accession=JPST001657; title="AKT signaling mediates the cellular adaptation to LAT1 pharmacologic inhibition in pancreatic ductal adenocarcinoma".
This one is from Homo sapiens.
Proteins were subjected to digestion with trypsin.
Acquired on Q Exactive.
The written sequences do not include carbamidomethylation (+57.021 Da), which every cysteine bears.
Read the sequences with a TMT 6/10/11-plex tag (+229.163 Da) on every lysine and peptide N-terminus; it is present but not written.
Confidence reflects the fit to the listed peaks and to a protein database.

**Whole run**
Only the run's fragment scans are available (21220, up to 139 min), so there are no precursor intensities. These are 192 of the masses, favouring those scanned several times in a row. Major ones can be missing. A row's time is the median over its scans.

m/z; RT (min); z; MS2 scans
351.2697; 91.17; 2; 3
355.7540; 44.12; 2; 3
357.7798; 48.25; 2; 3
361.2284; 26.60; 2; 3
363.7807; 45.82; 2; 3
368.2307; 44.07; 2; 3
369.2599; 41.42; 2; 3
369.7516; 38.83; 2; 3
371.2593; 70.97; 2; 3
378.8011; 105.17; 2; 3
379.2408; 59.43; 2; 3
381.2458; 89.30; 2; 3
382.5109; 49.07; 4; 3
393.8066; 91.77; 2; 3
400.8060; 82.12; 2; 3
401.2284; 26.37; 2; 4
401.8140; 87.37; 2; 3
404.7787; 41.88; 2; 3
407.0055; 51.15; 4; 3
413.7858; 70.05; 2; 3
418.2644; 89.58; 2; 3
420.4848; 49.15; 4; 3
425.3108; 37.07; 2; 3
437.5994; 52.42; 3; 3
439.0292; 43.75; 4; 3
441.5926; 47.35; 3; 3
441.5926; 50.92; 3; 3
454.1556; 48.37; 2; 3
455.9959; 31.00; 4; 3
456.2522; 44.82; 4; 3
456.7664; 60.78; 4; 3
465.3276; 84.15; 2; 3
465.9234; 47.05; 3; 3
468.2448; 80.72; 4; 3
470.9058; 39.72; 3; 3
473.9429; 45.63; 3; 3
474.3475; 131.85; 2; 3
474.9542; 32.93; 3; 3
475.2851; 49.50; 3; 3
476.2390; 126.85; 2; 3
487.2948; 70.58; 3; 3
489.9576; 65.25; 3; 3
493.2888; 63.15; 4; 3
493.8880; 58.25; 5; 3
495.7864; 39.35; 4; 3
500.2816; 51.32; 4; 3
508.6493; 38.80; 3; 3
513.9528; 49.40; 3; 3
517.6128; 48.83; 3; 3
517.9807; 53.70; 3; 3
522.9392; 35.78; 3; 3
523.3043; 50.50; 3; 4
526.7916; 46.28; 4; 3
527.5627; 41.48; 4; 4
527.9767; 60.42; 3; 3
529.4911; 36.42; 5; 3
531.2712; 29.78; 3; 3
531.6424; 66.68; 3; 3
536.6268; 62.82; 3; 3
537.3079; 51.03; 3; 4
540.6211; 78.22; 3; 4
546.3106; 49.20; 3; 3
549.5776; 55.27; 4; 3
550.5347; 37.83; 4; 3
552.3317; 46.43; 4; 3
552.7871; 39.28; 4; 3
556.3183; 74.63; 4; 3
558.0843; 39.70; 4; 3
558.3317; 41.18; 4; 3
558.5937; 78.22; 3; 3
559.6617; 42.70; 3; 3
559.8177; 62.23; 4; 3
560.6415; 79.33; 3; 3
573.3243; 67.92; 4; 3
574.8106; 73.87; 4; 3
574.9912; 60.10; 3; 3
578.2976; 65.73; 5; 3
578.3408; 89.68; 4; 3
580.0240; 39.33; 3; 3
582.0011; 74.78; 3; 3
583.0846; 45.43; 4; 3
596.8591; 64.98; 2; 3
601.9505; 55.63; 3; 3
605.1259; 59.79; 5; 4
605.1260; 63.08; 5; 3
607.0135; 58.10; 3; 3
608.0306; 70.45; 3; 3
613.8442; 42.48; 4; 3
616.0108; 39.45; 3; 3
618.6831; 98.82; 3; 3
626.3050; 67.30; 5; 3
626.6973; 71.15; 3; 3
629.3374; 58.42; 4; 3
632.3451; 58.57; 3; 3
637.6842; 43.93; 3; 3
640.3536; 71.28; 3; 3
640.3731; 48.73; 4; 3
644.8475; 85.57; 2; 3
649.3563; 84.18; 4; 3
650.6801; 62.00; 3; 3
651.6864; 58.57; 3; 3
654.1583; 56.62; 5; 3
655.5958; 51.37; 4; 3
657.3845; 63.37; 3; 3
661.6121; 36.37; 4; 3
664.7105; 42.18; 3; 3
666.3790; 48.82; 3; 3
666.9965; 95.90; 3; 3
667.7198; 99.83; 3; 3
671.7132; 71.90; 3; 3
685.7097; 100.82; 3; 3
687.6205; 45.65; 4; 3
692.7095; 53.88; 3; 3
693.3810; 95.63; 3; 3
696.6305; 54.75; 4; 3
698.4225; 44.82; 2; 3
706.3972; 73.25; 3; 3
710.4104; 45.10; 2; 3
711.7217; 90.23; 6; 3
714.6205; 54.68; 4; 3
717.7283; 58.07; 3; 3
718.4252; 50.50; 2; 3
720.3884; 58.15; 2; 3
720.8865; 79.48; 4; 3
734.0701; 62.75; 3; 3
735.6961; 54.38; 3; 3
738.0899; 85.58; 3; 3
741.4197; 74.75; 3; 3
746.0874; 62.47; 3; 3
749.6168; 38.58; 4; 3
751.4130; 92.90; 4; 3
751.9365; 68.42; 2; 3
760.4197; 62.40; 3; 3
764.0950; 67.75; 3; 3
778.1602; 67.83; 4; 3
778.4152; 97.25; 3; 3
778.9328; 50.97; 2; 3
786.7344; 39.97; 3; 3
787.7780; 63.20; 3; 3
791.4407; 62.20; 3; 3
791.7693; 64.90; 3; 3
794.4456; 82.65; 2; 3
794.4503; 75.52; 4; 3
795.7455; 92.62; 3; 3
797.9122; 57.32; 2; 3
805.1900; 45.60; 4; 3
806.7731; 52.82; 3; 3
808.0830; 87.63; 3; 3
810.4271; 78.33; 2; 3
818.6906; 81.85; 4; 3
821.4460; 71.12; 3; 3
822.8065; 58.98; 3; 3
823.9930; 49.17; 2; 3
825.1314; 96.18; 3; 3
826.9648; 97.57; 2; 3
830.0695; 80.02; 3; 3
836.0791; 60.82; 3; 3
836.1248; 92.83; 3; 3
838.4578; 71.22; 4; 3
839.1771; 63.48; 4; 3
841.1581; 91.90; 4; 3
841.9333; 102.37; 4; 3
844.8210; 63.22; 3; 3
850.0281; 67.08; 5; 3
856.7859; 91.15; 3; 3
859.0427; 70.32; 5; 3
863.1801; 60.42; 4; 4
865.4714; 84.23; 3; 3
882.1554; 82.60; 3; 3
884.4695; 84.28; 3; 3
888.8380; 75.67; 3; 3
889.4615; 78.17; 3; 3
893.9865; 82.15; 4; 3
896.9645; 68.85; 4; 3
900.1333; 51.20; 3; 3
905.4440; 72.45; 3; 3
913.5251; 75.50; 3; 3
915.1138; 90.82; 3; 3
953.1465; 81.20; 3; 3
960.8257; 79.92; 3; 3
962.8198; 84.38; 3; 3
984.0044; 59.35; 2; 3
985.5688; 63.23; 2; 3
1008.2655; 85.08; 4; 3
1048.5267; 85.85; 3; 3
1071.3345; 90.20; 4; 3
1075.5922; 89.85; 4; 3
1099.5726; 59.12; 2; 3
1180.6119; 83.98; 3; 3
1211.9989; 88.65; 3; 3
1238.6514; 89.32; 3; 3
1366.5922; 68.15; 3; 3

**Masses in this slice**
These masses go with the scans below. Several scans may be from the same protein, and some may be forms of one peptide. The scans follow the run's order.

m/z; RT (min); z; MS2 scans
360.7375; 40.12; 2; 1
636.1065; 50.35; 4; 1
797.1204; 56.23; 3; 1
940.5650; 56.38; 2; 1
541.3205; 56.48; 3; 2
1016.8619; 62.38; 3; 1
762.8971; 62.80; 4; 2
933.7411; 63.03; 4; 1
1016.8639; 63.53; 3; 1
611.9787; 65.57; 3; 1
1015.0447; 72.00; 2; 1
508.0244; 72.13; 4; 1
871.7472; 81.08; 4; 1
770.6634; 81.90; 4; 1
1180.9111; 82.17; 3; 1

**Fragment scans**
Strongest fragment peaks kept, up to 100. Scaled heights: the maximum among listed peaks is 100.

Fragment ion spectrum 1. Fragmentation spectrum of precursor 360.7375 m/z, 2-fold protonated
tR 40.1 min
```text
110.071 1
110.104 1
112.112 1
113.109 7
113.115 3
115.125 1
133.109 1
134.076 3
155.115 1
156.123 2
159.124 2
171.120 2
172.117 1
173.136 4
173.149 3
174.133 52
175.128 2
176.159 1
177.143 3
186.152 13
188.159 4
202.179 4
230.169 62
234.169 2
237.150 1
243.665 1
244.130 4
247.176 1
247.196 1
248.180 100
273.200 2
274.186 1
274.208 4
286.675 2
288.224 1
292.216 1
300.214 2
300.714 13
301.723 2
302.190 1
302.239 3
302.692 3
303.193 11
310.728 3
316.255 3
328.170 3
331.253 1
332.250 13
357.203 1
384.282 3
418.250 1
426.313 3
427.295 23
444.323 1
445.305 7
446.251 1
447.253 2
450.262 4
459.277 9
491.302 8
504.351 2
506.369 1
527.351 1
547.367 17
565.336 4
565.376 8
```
Sequence: no confident match

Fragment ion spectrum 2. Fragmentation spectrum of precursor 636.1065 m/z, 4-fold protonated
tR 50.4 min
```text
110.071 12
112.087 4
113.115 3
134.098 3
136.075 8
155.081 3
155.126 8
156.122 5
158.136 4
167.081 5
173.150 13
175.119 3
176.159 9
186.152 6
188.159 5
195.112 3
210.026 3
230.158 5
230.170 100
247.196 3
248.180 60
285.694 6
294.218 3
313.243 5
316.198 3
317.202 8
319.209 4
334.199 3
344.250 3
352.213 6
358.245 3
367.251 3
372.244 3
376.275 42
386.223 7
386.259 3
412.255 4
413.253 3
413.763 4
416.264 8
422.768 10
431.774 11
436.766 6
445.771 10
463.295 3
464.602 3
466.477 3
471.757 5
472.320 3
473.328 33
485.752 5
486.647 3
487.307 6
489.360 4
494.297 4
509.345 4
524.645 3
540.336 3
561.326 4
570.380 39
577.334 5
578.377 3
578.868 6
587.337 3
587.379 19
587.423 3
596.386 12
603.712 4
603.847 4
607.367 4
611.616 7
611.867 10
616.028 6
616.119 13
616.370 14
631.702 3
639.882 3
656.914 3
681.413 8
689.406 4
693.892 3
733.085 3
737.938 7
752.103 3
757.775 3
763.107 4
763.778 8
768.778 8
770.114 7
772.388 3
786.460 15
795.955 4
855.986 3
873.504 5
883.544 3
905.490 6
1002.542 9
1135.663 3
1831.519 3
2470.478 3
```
Sequence: SS[Phospho]KEPPSAYKEPPK (confidence 95%)
Source protein: Cyclin-dependent kinase 13 (CDK13, Q14004)
Peak labels: 230.170 -> cleaved tag, 376.275 -> y1, 570.380 -> y3, 473.328 -> y2, 786.460 -> y10++, 611.867 -> p-H3PO4++++ isotope, 317.202 -> b1, 681.413 -> y4-H2O, 136.075 -> Imm-Y, 386.223 -> b2-H3PO4, 611.616 -> p-H3PO4++++, 737.938 -> y9++, 436.766 -> b4-H3PO4++, 905.490 -> int PSAYKE, 285.694 -> y3++, 577.334 -> b7-H3PO4++, 485.752 -> b4++, 873.504 -> int PPSAYK, 689.406 -> y8++, 372.244 -> b3-H3PO4++, 524.645 -> y10+++

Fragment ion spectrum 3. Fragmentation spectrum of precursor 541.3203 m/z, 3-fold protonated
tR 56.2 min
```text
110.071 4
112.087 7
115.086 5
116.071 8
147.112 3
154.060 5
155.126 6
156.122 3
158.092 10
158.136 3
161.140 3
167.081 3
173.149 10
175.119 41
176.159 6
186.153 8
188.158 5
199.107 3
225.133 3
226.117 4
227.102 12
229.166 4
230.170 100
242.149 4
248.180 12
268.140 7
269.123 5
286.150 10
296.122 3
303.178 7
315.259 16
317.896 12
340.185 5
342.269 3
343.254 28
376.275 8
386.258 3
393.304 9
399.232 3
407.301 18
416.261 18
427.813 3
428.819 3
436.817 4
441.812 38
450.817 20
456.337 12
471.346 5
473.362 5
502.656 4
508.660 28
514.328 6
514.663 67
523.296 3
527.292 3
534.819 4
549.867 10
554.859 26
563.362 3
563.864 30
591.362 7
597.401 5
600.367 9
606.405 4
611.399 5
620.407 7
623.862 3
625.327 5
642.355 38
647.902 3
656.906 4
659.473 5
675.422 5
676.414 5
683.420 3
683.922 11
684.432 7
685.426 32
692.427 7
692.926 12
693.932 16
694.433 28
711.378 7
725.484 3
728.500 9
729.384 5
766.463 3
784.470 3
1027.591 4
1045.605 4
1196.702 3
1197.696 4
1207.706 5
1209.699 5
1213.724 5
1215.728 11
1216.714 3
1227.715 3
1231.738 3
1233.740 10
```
Sequence: ILKS[Phospho]PEIQR (confidence 99%)
Source protein: Large ribosomal subunit protein uL4 (RPL4, P36578)
Peak labels: 230.170 -> cleaved tag, 175.119 -> y1, 642.355 -> y5, 441.812 -> b4-H3PO4++, 343.254 -> b1, 508.660 -> p-H3PO4+++, 554.859 -> b6-H3PO4++, 416.261 -> y3, 407.301 -> b3++, 315.259 -> a1, 456.337 -> b2, 286.150 -> y2-NH3, 158.092 -> y1-NH3, 112.087 -> Imm-R-NH3, 711.378 -> y6-H3PO4, 591.362 -> y8-H3PO4++, 303.178 -> y2, 611.399 -> b7-H3PO4++, 340.185 -> int PEI, 625.327 -> y5-NH3, 534.819 -> y7-H3PO4++, 527.292 -> y4-H2O, 399.232 -> y3-NH3

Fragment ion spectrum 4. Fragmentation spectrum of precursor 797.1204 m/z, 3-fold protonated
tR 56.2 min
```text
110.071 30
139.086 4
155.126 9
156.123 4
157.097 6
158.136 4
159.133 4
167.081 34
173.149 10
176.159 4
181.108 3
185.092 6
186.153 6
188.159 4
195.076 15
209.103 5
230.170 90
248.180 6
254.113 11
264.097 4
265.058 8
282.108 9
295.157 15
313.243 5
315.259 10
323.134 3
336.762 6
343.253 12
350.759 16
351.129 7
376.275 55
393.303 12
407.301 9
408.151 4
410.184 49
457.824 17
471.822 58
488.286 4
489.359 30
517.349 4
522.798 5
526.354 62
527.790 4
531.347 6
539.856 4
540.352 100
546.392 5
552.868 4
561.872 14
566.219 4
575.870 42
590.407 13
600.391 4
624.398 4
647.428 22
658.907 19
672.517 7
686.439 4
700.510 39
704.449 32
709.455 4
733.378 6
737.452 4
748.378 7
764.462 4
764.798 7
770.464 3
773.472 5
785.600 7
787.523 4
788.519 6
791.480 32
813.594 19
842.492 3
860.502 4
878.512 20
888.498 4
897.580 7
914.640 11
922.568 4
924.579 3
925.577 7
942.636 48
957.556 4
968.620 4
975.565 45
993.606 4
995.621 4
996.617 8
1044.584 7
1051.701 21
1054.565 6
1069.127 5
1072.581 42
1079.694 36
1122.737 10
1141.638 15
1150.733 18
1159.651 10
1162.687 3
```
Sequence: IKIEHAPS[Phospho]PSSGGTLK (confidence 99%)
Source protein: Cyclin-dependent kinase 13 (CDK13, Q14004)
Peak labels: 540.352 -> b5++, 230.170 -> cleaved tag, 471.822 -> b4++, 376.275 -> y1, 942.636 -> b4, 975.565 -> y8, 575.870 -> b6++, 700.510 -> b2, 1079.694 -> b5, 167.081 -> int PS-H2O, 791.480 -> y6, 704.449 -> y5, 489.359 -> y2, 110.071 -> Imm-H, 647.428 -> y4, 1051.701 -> a5, 878.512 -> y7, 658.907 -> b8-H3PO4++, 813.594 -> b3, 1150.733 -> b6, 350.759 -> b2++, 1141.638 -> y10-H3PO4, 590.407 -> y3, 343.253 -> b1, 914.640 -> a4, 315.259 -> a1, 1122.737 -> a6, 407.301 -> b3++, 265.058 -> int PS[Phospho], 1044.584 -> y9-H3PO4, 785.600 -> a3, 764.798 -> p-H3PO4+++ isotope, 672.517 -> a2, 157.097 -> int PS-CO, 531.347 -> b5-H2O++, 185.092 -> int PS, 773.472 -> y6-H2O, 522.798 -> y9-H3PO4++, 209.103 -> int HA, 957.556 -> y8-H2O, 764.462 -> p-H3PO4+++, 488.286 -> y8++, 737.452 -> int KIEH, 686.439 -> y5-H2O, 860.502 -> y7-H2O, 624.398 -> b7++, 600.391 -> int KIE, 181.108 -> int HA-CO

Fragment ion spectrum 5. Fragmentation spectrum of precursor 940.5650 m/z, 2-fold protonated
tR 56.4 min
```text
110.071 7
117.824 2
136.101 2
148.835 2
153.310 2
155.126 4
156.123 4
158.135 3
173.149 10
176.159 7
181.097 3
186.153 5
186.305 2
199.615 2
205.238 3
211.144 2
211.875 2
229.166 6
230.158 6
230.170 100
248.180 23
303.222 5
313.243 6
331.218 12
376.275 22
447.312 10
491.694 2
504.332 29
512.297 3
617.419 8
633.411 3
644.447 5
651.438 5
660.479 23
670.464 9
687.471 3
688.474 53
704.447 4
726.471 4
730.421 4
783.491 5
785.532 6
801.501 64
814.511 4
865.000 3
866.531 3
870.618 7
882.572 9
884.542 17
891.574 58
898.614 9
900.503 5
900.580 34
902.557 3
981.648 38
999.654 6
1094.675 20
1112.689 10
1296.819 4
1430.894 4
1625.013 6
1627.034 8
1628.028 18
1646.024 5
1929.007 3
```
Sequence: TKPLT[Phospho]PSIGAK (confidence 99%)
Source protein: Cyclin-dependent kinase 13 (CDK13, Q14004)
Peak labels: 230.170 -> cleaved tag, 801.501 -> y6, 891.574 -> p-H3PO4++, 688.474 -> b2, 981.648 -> b5-H3PO4, 504.332 -> y3, 660.479 -> a2, 376.275 -> y1, 1094.675 -> y9-H3PO4, 884.542 -> y7-H3PO4, 331.218 -> b1, 447.312 -> y2, 898.614 -> b4, 670.464 -> b2-H2O, 617.419 -> y4, 870.618 -> a4, 785.532 -> b3, 783.491 -> y6-H2O, 303.222 -> a1, 726.471 -> y10-H3PO4++, 704.447 -> y5, 211.144 -> int PL

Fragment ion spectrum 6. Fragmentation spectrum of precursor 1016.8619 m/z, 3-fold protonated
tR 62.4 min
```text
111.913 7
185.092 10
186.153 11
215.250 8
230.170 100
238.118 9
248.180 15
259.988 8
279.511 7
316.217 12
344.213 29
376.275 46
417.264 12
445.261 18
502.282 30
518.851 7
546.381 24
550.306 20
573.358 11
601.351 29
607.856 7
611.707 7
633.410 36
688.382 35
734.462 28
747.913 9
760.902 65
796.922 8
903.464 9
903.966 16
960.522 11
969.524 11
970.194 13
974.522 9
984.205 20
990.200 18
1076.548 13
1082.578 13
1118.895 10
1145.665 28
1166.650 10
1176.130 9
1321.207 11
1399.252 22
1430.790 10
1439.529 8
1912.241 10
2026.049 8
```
Sequence: NTGVSPASRPSPGT[Phospho]PTSPSNLTSGLK (confidence 65%) or NTGVSPASRPS[Phospho]PGTPTSPSNLTSGLK (confidence 20%)
Same sequence; the site is what is uncertain.
Source protein: Regulation of nuclear pre-mRNA domain-containing protein 2 (RPRD2, Q5VT52)
Peak labels under the best match: 230.170 -> cleaved tag, 760.902 -> b14-H3PO4++, 376.275 -> y1, 633.410 -> y4, 688.382 -> b5, 502.282 -> b3, 344.213 -> b1, 601.351 -> b4, 734.462 -> y5, 1145.665 -> y9, 546.381 -> y3, 984.205 -> p-H3PO4+++, 550.306 -> b9++, 445.261 -> b2, 903.966 -> b17-H3PO4++ isotope, 1082.578 -> b9-NH3, 316.217 -> a1, 417.264 -> a2, 573.358 -> a4, 185.092 -> int SP, 903.464 -> b17-H3PO4++, 607.856 -> y10-H2O++

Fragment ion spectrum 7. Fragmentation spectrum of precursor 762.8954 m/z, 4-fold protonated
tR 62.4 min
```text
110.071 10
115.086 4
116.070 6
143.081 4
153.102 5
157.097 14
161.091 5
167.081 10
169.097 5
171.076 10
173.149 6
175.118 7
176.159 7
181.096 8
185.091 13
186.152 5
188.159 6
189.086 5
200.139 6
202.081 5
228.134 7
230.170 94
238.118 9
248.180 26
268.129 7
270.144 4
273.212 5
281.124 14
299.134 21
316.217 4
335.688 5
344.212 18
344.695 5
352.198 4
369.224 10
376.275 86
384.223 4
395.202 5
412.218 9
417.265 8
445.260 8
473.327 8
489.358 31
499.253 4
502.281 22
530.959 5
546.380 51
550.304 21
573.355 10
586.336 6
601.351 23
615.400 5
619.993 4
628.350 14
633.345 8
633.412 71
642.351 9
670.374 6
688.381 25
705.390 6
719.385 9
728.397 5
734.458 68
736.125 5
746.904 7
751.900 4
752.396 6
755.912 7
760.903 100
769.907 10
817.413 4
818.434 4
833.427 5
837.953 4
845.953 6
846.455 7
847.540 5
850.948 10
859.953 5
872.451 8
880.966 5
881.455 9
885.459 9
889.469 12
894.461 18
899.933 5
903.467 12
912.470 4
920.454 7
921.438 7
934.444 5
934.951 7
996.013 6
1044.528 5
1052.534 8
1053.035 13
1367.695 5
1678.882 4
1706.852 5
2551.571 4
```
Sequence: NTGVSPASRPSPGT[Phospho]PTSPSNLTSGLK (confidence 45%) or NTGVSPASRPSPGTPTS[Phospho]PSNLTSGLK (confidence 20%) or NTGVSPASRPSPGTPT[Phospho]SPSNLTSGLK (confidence 20%) or NTGVSPASRPS[Phospho]PGTPTSPSNLTSGLK (confidence 5%)
Same sequence; the site is what is uncertain.
Source protein: Regulation of nuclear pre-mRNA domain-containing protein 2 (RPRD2, Q5VT52)
Peak labels under the best match: 760.903 -> b14-H3PO4++, 230.170 -> cleaved tag, 376.275 -> y1, 633.412 -> y4, 734.458 -> y5, 546.380 -> y3, 489.358 -> y2, 688.381 -> b5, 601.351 -> b4, 502.281 -> b3, 299.134 -> int PSN, 550.304 -> b9++, 344.212 -> b1, 157.097 -> int GV, 281.124 -> int PSN-H2O, 185.091 -> int SP, 1053.035 -> b20-H3PO4++ isotope, 903.467 -> b17-H3PO4++, 171.076 -> int TS-H2O, 573.355 -> a4, 167.081 -> int SP-H2O, 642.351 -> b11++, 719.385 -> b13++, 412.218 -> int PSNL, 633.345 -> b11-H2O++, 417.265 -> a2, 445.260 -> b2, 1052.534 -> b20-H3PO4++, 228.134 -> int NL, 670.374 -> b5-H2O, 200.139 -> int NL-CO, 202.081 -> int SN, 615.400 -> y4-H2O, 859.953 -> b16-H3PO4++, 161.091 -> int TS-CO, 847.540 -> y6, 899.933 -> b16-H2O++, 169.097 -> int PA, 1044.528 -> y18-H2O++, 189.086 -> int TS, 316.217 -> a1

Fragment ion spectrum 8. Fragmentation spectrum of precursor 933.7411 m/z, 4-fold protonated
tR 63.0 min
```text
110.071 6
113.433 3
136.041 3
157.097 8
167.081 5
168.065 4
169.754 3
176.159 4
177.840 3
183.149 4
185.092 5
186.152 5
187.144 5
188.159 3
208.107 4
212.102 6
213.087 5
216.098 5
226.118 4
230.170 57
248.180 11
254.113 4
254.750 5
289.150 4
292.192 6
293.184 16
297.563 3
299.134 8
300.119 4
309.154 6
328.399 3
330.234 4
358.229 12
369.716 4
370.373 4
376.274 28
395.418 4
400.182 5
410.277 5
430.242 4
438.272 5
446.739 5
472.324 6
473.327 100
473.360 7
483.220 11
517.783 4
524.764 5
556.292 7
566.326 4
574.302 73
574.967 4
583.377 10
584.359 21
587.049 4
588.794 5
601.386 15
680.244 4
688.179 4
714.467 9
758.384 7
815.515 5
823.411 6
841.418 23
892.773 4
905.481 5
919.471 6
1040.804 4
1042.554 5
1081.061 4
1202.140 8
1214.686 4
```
Sequence: QTDPST[Phospho]PQQESSKPLGGIQPSSQTIQPK (confidence 75%) or QTDPSTPQQES[Phospho]SKPLGGIQPSSQTIQPK (confidence 5%) or QTDPSTPQQESS[Phospho]KPLGGIQPSSQTIQPK (confidence 5%)
Same sequence; the site is what is uncertain.
Source protein: Cyclin-dependent kinase 13 (CDK13, Q14004)
Peak labels under the best match: 473.327 -> y2, 574.302 -> b3, 230.170 -> cleaved tag, 376.274 -> y1, 841.418 -> b6-H3PO4, 584.359 -> y3-NH3, 601.386 -> y3, 358.229 -> b1, 483.220 -> int PQQE, 583.377 -> y3-H2O, 714.467 -> y4, 157.097 -> int PS-CO, 556.292 -> b3-H2O, 758.384 -> b5, 167.081 -> int PS-H2O, 815.515 -> y5, 213.087 -> int DP, 185.092 -> int PS, 216.098 -> int SQ, 438.272 -> int PLGGI, 400.182 -> int QPSS, 1214.686 -> y9, 330.234 -> a1, 300.119 -> int DPS, 566.326 -> int PLGGIQ, 226.118 -> int PQ

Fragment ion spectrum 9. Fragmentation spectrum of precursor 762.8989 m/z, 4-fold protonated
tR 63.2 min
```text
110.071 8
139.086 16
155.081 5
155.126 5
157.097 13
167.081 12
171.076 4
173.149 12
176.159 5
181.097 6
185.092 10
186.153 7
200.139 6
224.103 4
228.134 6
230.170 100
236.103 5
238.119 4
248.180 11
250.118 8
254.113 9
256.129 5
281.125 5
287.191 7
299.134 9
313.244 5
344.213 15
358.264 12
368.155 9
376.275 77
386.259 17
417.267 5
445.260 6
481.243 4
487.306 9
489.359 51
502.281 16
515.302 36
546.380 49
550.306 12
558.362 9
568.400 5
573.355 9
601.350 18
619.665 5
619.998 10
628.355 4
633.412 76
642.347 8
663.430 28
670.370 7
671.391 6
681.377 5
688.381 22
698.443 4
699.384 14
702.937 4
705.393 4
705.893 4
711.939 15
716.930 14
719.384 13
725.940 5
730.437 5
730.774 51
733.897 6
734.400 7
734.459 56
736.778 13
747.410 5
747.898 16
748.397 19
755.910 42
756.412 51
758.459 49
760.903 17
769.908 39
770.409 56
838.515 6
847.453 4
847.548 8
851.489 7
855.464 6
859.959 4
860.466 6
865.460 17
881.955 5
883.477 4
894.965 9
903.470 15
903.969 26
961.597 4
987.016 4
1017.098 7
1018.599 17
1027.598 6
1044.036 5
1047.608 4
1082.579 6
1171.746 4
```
Sequence: NTGVSPASRPSPGT[Phospho]PTSPSNLTSGLK (confidence 50%) or NTGVSPASRPSPGTPTS[Phospho]PSNLTSGLK (confidence 30%) or NTGVSPASRPSPGTPT[Phospho]SPSNLTSGLK (confidence 15%)
Same sequence; the site is what is uncertain.
Source protein: Regulation of nuclear pre-mRNA domain-containing protein 2 (RPRD2, Q5VT52)
Peak labels under the best match: 230.170 -> cleaved tag, 376.275 -> y1, 633.412 -> y4, 734.459 -> y5, 489.359 -> y2, 546.380 -> y3, 903.969 -> b17-H3PO4++ isotope, 688.381 -> b5, 601.350 -> b4, 760.903 -> b14-H3PO4++, 502.281 -> b3, 903.470 -> b17-H3PO4++, 344.213 -> b1, 719.384 -> b13++, 358.264 -> y1-H2O, 550.306 -> b9++, 299.134 -> int PSN, 573.355 -> a4, 642.347 -> b11++, 847.548 -> y6, 670.370 -> b5-H2O, 445.260 -> b2, 1082.579 -> b9-NH3, 860.466 -> b16-H3PO4++ isotope, 417.267 -> a2, 281.125 -> int PSN-H2O, 256.129 -> int SPA, 859.959 -> b16-H3PO4++, 238.119 -> int SPA-H2O

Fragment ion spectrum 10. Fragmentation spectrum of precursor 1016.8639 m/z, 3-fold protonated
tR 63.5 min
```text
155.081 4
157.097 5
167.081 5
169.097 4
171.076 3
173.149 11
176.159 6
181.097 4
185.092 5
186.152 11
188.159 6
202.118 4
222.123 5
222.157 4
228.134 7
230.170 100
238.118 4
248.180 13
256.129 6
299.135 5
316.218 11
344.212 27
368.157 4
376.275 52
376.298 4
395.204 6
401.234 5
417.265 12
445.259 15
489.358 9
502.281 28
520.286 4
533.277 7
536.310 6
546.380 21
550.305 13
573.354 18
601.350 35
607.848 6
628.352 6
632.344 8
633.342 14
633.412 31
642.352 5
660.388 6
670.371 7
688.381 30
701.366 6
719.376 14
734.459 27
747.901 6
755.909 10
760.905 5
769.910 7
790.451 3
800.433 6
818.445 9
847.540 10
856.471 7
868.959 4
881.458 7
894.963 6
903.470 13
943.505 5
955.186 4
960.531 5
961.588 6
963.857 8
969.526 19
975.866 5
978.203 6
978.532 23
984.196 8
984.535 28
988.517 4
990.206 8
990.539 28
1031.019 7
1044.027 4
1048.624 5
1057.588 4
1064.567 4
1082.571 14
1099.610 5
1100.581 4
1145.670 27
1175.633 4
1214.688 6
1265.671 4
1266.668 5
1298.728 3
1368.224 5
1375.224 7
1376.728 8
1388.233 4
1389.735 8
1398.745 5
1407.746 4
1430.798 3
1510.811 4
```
Sequence: NTGVSPASRPSPGTPTS[Phospho]PSNLTSGLK (confidence 95%)
Source protein: Regulation of nuclear pre-mRNA domain-containing protein 2 (RPRD2, Q5VT52)
Peak labels: 230.170 -> cleaved tag, 376.275 -> y1, 601.350 -> b4, 633.412 -> y4, 688.381 -> b5, 502.281 -> b3, 984.535 -> p-H3PO4+++ isotope, 1145.670 -> y9, 344.212 -> b1, 734.459 -> y5, 546.380 -> y3, 573.354 -> a4, 445.259 -> b2, 1082.571 -> b9-NH3, 633.342 -> b11-H2O++, 550.305 -> b9++, 903.470 -> b17-H3PO4++, 417.265 -> a2, 316.218 -> a1, 847.540 -> y6, 489.358 -> y2, 984.196 -> p-H3PO4+++, 769.910 -> b14++, 670.371 -> b5-H2O, 856.471 -> b7, 228.134 -> int NL, 961.588 -> y7, 607.848 -> y10-H3PO4++, 256.129 -> int SPA, 660.388 -> a5, 1214.688 -> y10-H3PO4, 943.505 -> b8, 642.352 -> b11++, 1099.610 -> b9, 185.092 -> int SP, 760.905 -> b14-H2O++, 167.081 -> int SP-H2O, 299.135 -> int PSN, 1266.668 -> b11-NH3, 1048.624 -> y8, 157.097 -> int GV, 155.081 -> int PG, 169.097 -> int PA, 868.959 -> b16++, 1265.671 -> b11-H2O, 238.118 -> int SPA-H2O, 1175.633 -> y22-H3PO4++

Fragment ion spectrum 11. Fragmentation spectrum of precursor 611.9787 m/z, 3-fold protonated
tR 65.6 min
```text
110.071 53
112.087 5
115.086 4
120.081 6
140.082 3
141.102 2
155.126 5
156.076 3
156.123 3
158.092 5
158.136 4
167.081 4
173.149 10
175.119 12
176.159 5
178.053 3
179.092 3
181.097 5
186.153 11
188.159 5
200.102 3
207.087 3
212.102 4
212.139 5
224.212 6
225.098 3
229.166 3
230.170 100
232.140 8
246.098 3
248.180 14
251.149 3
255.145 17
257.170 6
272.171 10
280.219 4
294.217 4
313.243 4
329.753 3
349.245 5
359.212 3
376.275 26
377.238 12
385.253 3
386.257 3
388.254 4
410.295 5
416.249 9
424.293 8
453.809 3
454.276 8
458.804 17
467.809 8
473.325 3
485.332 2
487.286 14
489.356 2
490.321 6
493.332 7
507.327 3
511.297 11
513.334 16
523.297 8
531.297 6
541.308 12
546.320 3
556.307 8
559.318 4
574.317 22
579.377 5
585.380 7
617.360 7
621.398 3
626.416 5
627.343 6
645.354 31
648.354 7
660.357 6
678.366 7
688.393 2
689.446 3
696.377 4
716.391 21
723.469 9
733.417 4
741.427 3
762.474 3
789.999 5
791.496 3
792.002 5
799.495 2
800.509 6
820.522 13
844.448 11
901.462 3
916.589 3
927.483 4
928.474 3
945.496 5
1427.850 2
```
Sequence: WASAAQTIHSS[Phospho]LPR (confidence 85%) or WASAAQTIHS[Phospho]SLPR (confidence 10%)
Same sequence; the site is what is uncertain.
Source protein: Kinesin-like protein KIF26A (KIF26A, Q9ULI4)
Peak labels under the best match: 230.170 -> cleaved tag, 110.071 -> Imm-H, 645.354 -> b4, 574.317 -> b3, 716.391 -> b5, 255.145 -> y2-NH3, 487.286 -> b2, 541.308 -> y5-H3PO4, 175.119 -> y1, 844.448 -> b6, 272.171 -> y2, 416.249 -> b1, 556.307 -> b3-H2O, 454.276 -> y4-H3PO4, 678.366 -> y6-H3PO4, 617.360 -> a4, 627.343 -> b4-H2O, 158.092 -> y1-NH3, 112.087 -> Imm-R-NH3, 945.496 -> b7, 388.254 -> a1, 927.483 -> b7-H2O, 546.320 -> a3, 385.253 -> y3, 928.474 -> b7-NH3, 688.393 -> a5

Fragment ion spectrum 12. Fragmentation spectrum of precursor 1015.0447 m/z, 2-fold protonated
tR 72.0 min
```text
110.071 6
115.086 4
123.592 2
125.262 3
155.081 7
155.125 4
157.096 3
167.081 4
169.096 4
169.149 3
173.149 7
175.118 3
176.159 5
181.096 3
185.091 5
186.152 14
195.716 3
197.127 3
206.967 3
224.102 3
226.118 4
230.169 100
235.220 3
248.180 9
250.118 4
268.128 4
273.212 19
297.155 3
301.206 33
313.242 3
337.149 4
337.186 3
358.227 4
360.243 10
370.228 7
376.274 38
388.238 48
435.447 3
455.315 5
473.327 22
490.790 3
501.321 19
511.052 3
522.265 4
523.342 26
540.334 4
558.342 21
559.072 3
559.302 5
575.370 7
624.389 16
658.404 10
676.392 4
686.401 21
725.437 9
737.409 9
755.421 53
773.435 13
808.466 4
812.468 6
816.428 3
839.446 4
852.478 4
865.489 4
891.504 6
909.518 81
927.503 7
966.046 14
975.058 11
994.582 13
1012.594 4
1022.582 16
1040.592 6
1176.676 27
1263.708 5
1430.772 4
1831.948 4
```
Sequence: ASIGQS[Phospho]PGLPSTTFK (confidence 99%)
Source protein: Regulation of nuclear pre-mRNA domain-containing protein 2 (RPRD2, Q5VT52)
Peak labels: 230.169 -> cleaved tag, 909.518 -> y6, 755.421 -> b6-H3PO4, 388.238 -> b2, 376.274 -> y1, 301.206 -> b1, 1176.676 -> y9, 523.342 -> y2, 473.327 -> a3, 558.342 -> b4, 686.401 -> b5, 501.321 -> b3, 273.212 -> a1, 624.389 -> y3, 1022.582 -> b9-H3PO4, 966.046 -> p-H3PO4++, 360.243 -> a2, 658.404 -> a5, 725.437 -> y4, 155.081 -> int PG, 370.228 -> b2-H2O, 812.468 -> y5, 891.504 -> y6-H2O, 185.091 -> int PS, 852.478 -> b7-H3PO4, 1430.772 -> y12-H3PO4, 167.081 -> int PS-H2O, 540.334 -> b4-H2O, 157.096 -> int PS-CO

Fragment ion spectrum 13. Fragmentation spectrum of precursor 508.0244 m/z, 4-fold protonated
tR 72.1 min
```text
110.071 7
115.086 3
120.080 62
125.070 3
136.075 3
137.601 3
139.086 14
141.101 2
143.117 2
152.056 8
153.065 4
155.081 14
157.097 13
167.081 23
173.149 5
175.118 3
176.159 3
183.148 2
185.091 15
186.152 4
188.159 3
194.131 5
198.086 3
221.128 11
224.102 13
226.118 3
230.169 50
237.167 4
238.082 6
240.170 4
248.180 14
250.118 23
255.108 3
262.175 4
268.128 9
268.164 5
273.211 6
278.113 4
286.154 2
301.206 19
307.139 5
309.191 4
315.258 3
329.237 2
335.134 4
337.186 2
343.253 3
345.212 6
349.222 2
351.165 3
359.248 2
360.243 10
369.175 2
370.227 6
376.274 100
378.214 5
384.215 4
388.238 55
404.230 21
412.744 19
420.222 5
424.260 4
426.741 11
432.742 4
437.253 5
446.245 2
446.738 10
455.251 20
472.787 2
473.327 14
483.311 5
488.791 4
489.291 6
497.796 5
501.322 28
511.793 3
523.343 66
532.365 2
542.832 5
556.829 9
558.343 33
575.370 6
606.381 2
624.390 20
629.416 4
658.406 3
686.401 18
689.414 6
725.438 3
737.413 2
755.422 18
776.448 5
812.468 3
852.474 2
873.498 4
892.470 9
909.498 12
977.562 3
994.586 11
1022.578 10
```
Same neutral mass as scan 12, at another charge and at about the same time. The peaks in common include scan 12's b3, b4, b5, y1, y2, y3, y4 and y5.
Sequence: ASIGQS[Phospho]PGLPSTTFK (confidence 99%)
Source protein: Regulation of nuclear pre-mRNA domain-containing protein 2 (RPRD2, Q5VT52)
Peak labels: 376.274 -> y1, 523.343 -> y2, 120.080 -> Imm-F, 388.238 -> b2, 230.169 -> cleaved tag, 558.343 -> b4, 501.322 -> b3, 167.081 -> int PS-H2O, 624.390 -> y3, 301.206 -> b1, 686.401 -> b5, 755.422 -> b6-H3PO4, 185.091 -> int PS, 155.081 -> int PG, 473.327 -> a3, 157.097 -> int PS-CO, 909.498 -> b8-H3PO4, 360.243 -> a2, 1022.578 -> b9-H3PO4, 273.211 -> a1, 370.227 -> b2-H2O, 483.311 -> b3-H2O, 268.164 -> int PGL, 262.175 -> y2++, 725.438 -> y4, 658.406 -> a5, 812.468 -> y5, 606.381 -> y3-H2O, 852.474 -> b7-H3PO4, 359.248 -> y1-NH3

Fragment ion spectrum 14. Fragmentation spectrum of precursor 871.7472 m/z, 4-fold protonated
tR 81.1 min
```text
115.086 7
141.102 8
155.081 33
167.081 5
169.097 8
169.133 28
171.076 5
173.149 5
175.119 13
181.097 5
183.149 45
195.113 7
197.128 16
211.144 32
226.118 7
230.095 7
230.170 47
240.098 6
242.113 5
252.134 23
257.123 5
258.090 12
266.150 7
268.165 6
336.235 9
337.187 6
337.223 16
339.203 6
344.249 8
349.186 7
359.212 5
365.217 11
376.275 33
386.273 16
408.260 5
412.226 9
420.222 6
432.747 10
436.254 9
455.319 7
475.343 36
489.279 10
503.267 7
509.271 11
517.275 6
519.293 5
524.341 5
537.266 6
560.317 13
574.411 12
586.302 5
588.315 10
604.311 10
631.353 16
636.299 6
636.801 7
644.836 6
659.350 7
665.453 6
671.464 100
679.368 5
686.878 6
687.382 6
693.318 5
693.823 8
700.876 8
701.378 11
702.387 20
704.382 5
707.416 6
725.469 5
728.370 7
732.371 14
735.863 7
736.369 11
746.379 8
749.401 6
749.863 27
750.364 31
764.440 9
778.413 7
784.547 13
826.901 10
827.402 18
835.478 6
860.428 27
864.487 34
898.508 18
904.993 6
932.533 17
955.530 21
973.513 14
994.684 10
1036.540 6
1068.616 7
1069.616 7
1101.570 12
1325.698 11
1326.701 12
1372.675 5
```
Sequence: EGSTQQLQTTS[Phospho]PKPLVQQPILPVVK (confidence 70%) or EGSTQQLQTT[Phospho]SPKPLVQQPILPVVK (confidence 15%) or EGSTQQLQT[Phospho]TSPKPLVQQPILPVVK (confidence 10%)
Same sequence; the site is what is uncertain.
Source protein: Isoform 3 of RNA-binding protein 26 (RBM26, Q5T8P6-3)
Peak labels under the best match: 671.464 -> y4, 230.170 -> cleaved tag, 475.343 -> y2, 376.275 -> y1, 860.428 -> b6, 732.371 -> b5, 973.513 -> b7, 784.547 -> y5, 574.411 -> y3, 1101.570 -> b8, 604.311 -> b4, 994.684 -> y7, 336.235 -> y4++, 503.267 -> b3, 665.453 -> int PKPL, 339.203 -> int QPI, 1372.675 -> b11-H3PO4, 359.212 -> b1, 586.302 -> b4-H2O

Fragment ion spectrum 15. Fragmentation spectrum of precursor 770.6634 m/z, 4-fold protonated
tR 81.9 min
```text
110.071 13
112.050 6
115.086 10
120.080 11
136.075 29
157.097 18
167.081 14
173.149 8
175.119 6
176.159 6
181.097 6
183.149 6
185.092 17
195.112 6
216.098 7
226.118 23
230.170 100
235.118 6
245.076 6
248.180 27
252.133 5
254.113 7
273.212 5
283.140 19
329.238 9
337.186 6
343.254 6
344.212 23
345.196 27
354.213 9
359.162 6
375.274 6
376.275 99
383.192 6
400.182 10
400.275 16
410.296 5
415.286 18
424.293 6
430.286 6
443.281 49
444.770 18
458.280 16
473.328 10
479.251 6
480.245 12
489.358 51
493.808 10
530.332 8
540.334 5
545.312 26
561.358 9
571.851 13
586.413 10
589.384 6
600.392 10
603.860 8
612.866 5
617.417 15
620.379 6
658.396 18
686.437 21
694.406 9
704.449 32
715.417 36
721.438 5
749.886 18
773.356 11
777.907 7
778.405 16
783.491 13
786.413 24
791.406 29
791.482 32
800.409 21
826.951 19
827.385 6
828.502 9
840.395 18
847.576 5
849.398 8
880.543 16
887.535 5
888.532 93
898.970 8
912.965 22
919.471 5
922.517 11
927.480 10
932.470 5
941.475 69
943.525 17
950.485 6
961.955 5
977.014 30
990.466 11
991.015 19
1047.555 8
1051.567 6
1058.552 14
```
Sequence: DLSLGLDDSRT[Phospho]NTPQGVLPSSQLK (confidence 40%) or DLSLGLDDS[Phospho]RTNTPQGVLPSSQLK (confidence 35%) or DLSLGLDDSRTNT[Phospho]PQGVLPSSQLK (confidence 15%)
Same sequence; the site is what is uncertain.
Source protein: Cyclin-dependent kinase 13 (CDK13, Q14004)
Peak labels under the best match: 230.170 -> cleaved tag, 376.275 -> y1, 888.532 -> y6, 941.475 -> b16-H3PO4++, 489.358 -> y2, 715.417 -> b5, 791.482 -> y5, 704.449 -> y4, 345.196 -> b1, 545.312 -> b3, 226.118 -> int PQ, 344.212 -> y4-NH3++, 912.965 -> b15-H3PO4++, 800.409 -> b13-H3PO4++, 686.437 -> y4-H2O, 991.015 -> b17-H3PO4++, 283.140 -> int PQG, 749.886 -> b12-H3PO4++, 840.395 -> b13-H2O++, 157.097 -> int GV, 444.770 -> y6++, 658.396 -> b4, 185.092 -> int PS, 943.525 -> b7, 458.280 -> b2, 617.417 -> y3, 1058.552 -> b8, 167.081 -> int PS-H2O, 990.466 -> b16++, 400.182 -> int PSSQ, 600.392 -> y3-NH3, 828.502 -> b6, 849.398 -> b13++, 1047.555 -> b18-H3PO4++, 216.098 -> int NT, 430.286 -> a2, 961.955 -> b15++

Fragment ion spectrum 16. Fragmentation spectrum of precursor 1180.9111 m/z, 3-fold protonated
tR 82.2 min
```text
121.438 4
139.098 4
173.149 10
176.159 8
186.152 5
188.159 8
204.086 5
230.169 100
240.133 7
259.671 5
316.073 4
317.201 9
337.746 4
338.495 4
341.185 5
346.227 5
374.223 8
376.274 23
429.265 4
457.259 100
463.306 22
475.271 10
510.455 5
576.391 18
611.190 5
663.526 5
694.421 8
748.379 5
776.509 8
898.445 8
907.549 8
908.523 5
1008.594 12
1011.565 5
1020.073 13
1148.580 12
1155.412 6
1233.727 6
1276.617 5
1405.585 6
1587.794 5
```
Sequence: SGTPT[Phospho]QDEMMDKPTSSSVDTMSLLSK (confidence 45%) or SGT[Phospho]PTQDEMMDKPTSSSVDTMSLLSK (confidence 45%)
Same sequence; the site is what is uncertain.
Source protein: Regulation of nuclear pre-mRNA domain-containing protein 2 (RPRD2, Q5VT52)
Peak labels under the best match: 230.169 -> cleaved tag, 457.259 -> b3-H2O, 376.274 -> y1, 463.306 -> y2, 576.391 -> y3, 1020.073 -> y15++, 1008.594 -> y7, 475.271 -> b3, 317.201 -> b1, 776.509 -> y5, 907.549 -> y6, 898.445 -> b7-H3PO4, 374.223 -> b2, 1011.565 -> y15-NH3++, 346.227 -> a2

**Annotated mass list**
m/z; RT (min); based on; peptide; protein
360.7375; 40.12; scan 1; unknown; -
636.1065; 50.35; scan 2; SS[Phospho]KEPPSAYKEPPK; CDK13
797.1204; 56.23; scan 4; IKIEHAPS[Phospho]PSSGGTLK; CDK13
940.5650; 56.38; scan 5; TKPLT[Phospho]PSIGAK; CDK13
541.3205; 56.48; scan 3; ILKS[Phospho]PEIQR; RPL4
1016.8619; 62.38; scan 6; NTGVSPASRPSPGT[Phospho]PTSPSNLTSGLK (site uncertain); RPRD2
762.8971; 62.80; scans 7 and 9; NTGVSPASRPSPGT[Phospho]PTSPSNLTSGLK (site uncertain); RPRD2
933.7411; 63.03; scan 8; QTDPST[Phospho]PQQESSKPLGGIQPSSQTIQPK (site uncertain); CDK13
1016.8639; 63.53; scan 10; NTGVSPASRPSPGTPTS[Phospho]PSNLTSGLK; RPRD2
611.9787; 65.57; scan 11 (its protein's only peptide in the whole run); WASAAQTIHSS[Phospho]LPR (site uncertain); KIF26A (rests on one peptide)
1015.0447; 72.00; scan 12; ASIGQS[Phospho]PGLPSTTFK; RPRD2
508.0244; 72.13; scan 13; ASIGQS[Phospho]PGLPSTTFK; RPRD2
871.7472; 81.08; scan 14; EGSTQQLQTTS[Phospho]PKPLVQQPILPVVK (site uncertain); RBM26
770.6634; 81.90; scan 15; DLSLGLDDSRT[Phospho]NTPQGVLPSSQLK (site uncertain); CDK13
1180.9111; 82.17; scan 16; SGTPT[Phospho]QDEMMDKPTSSSVDTMSLLSK (site uncertain); RPRD2

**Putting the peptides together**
- Scans 2, 4, 5, 8 and 15: 5 peptides of Cyclin-dependent kinase 13 (CDK13, Q14004). These scans cover residues 285-298, 518-533, 584-594, 1046-1069 and 1142-1169 of its 1512 residues.
- Scans 6, 7, 9, 10, 12, 13 and 16: 3 peptides of Regulation of nuclear pre-mRNA domain-containing protein 2 (RPRD2, Q5VT52). These scans cover residues 469-494, 609-623 and 730-755 of its 1461 residues.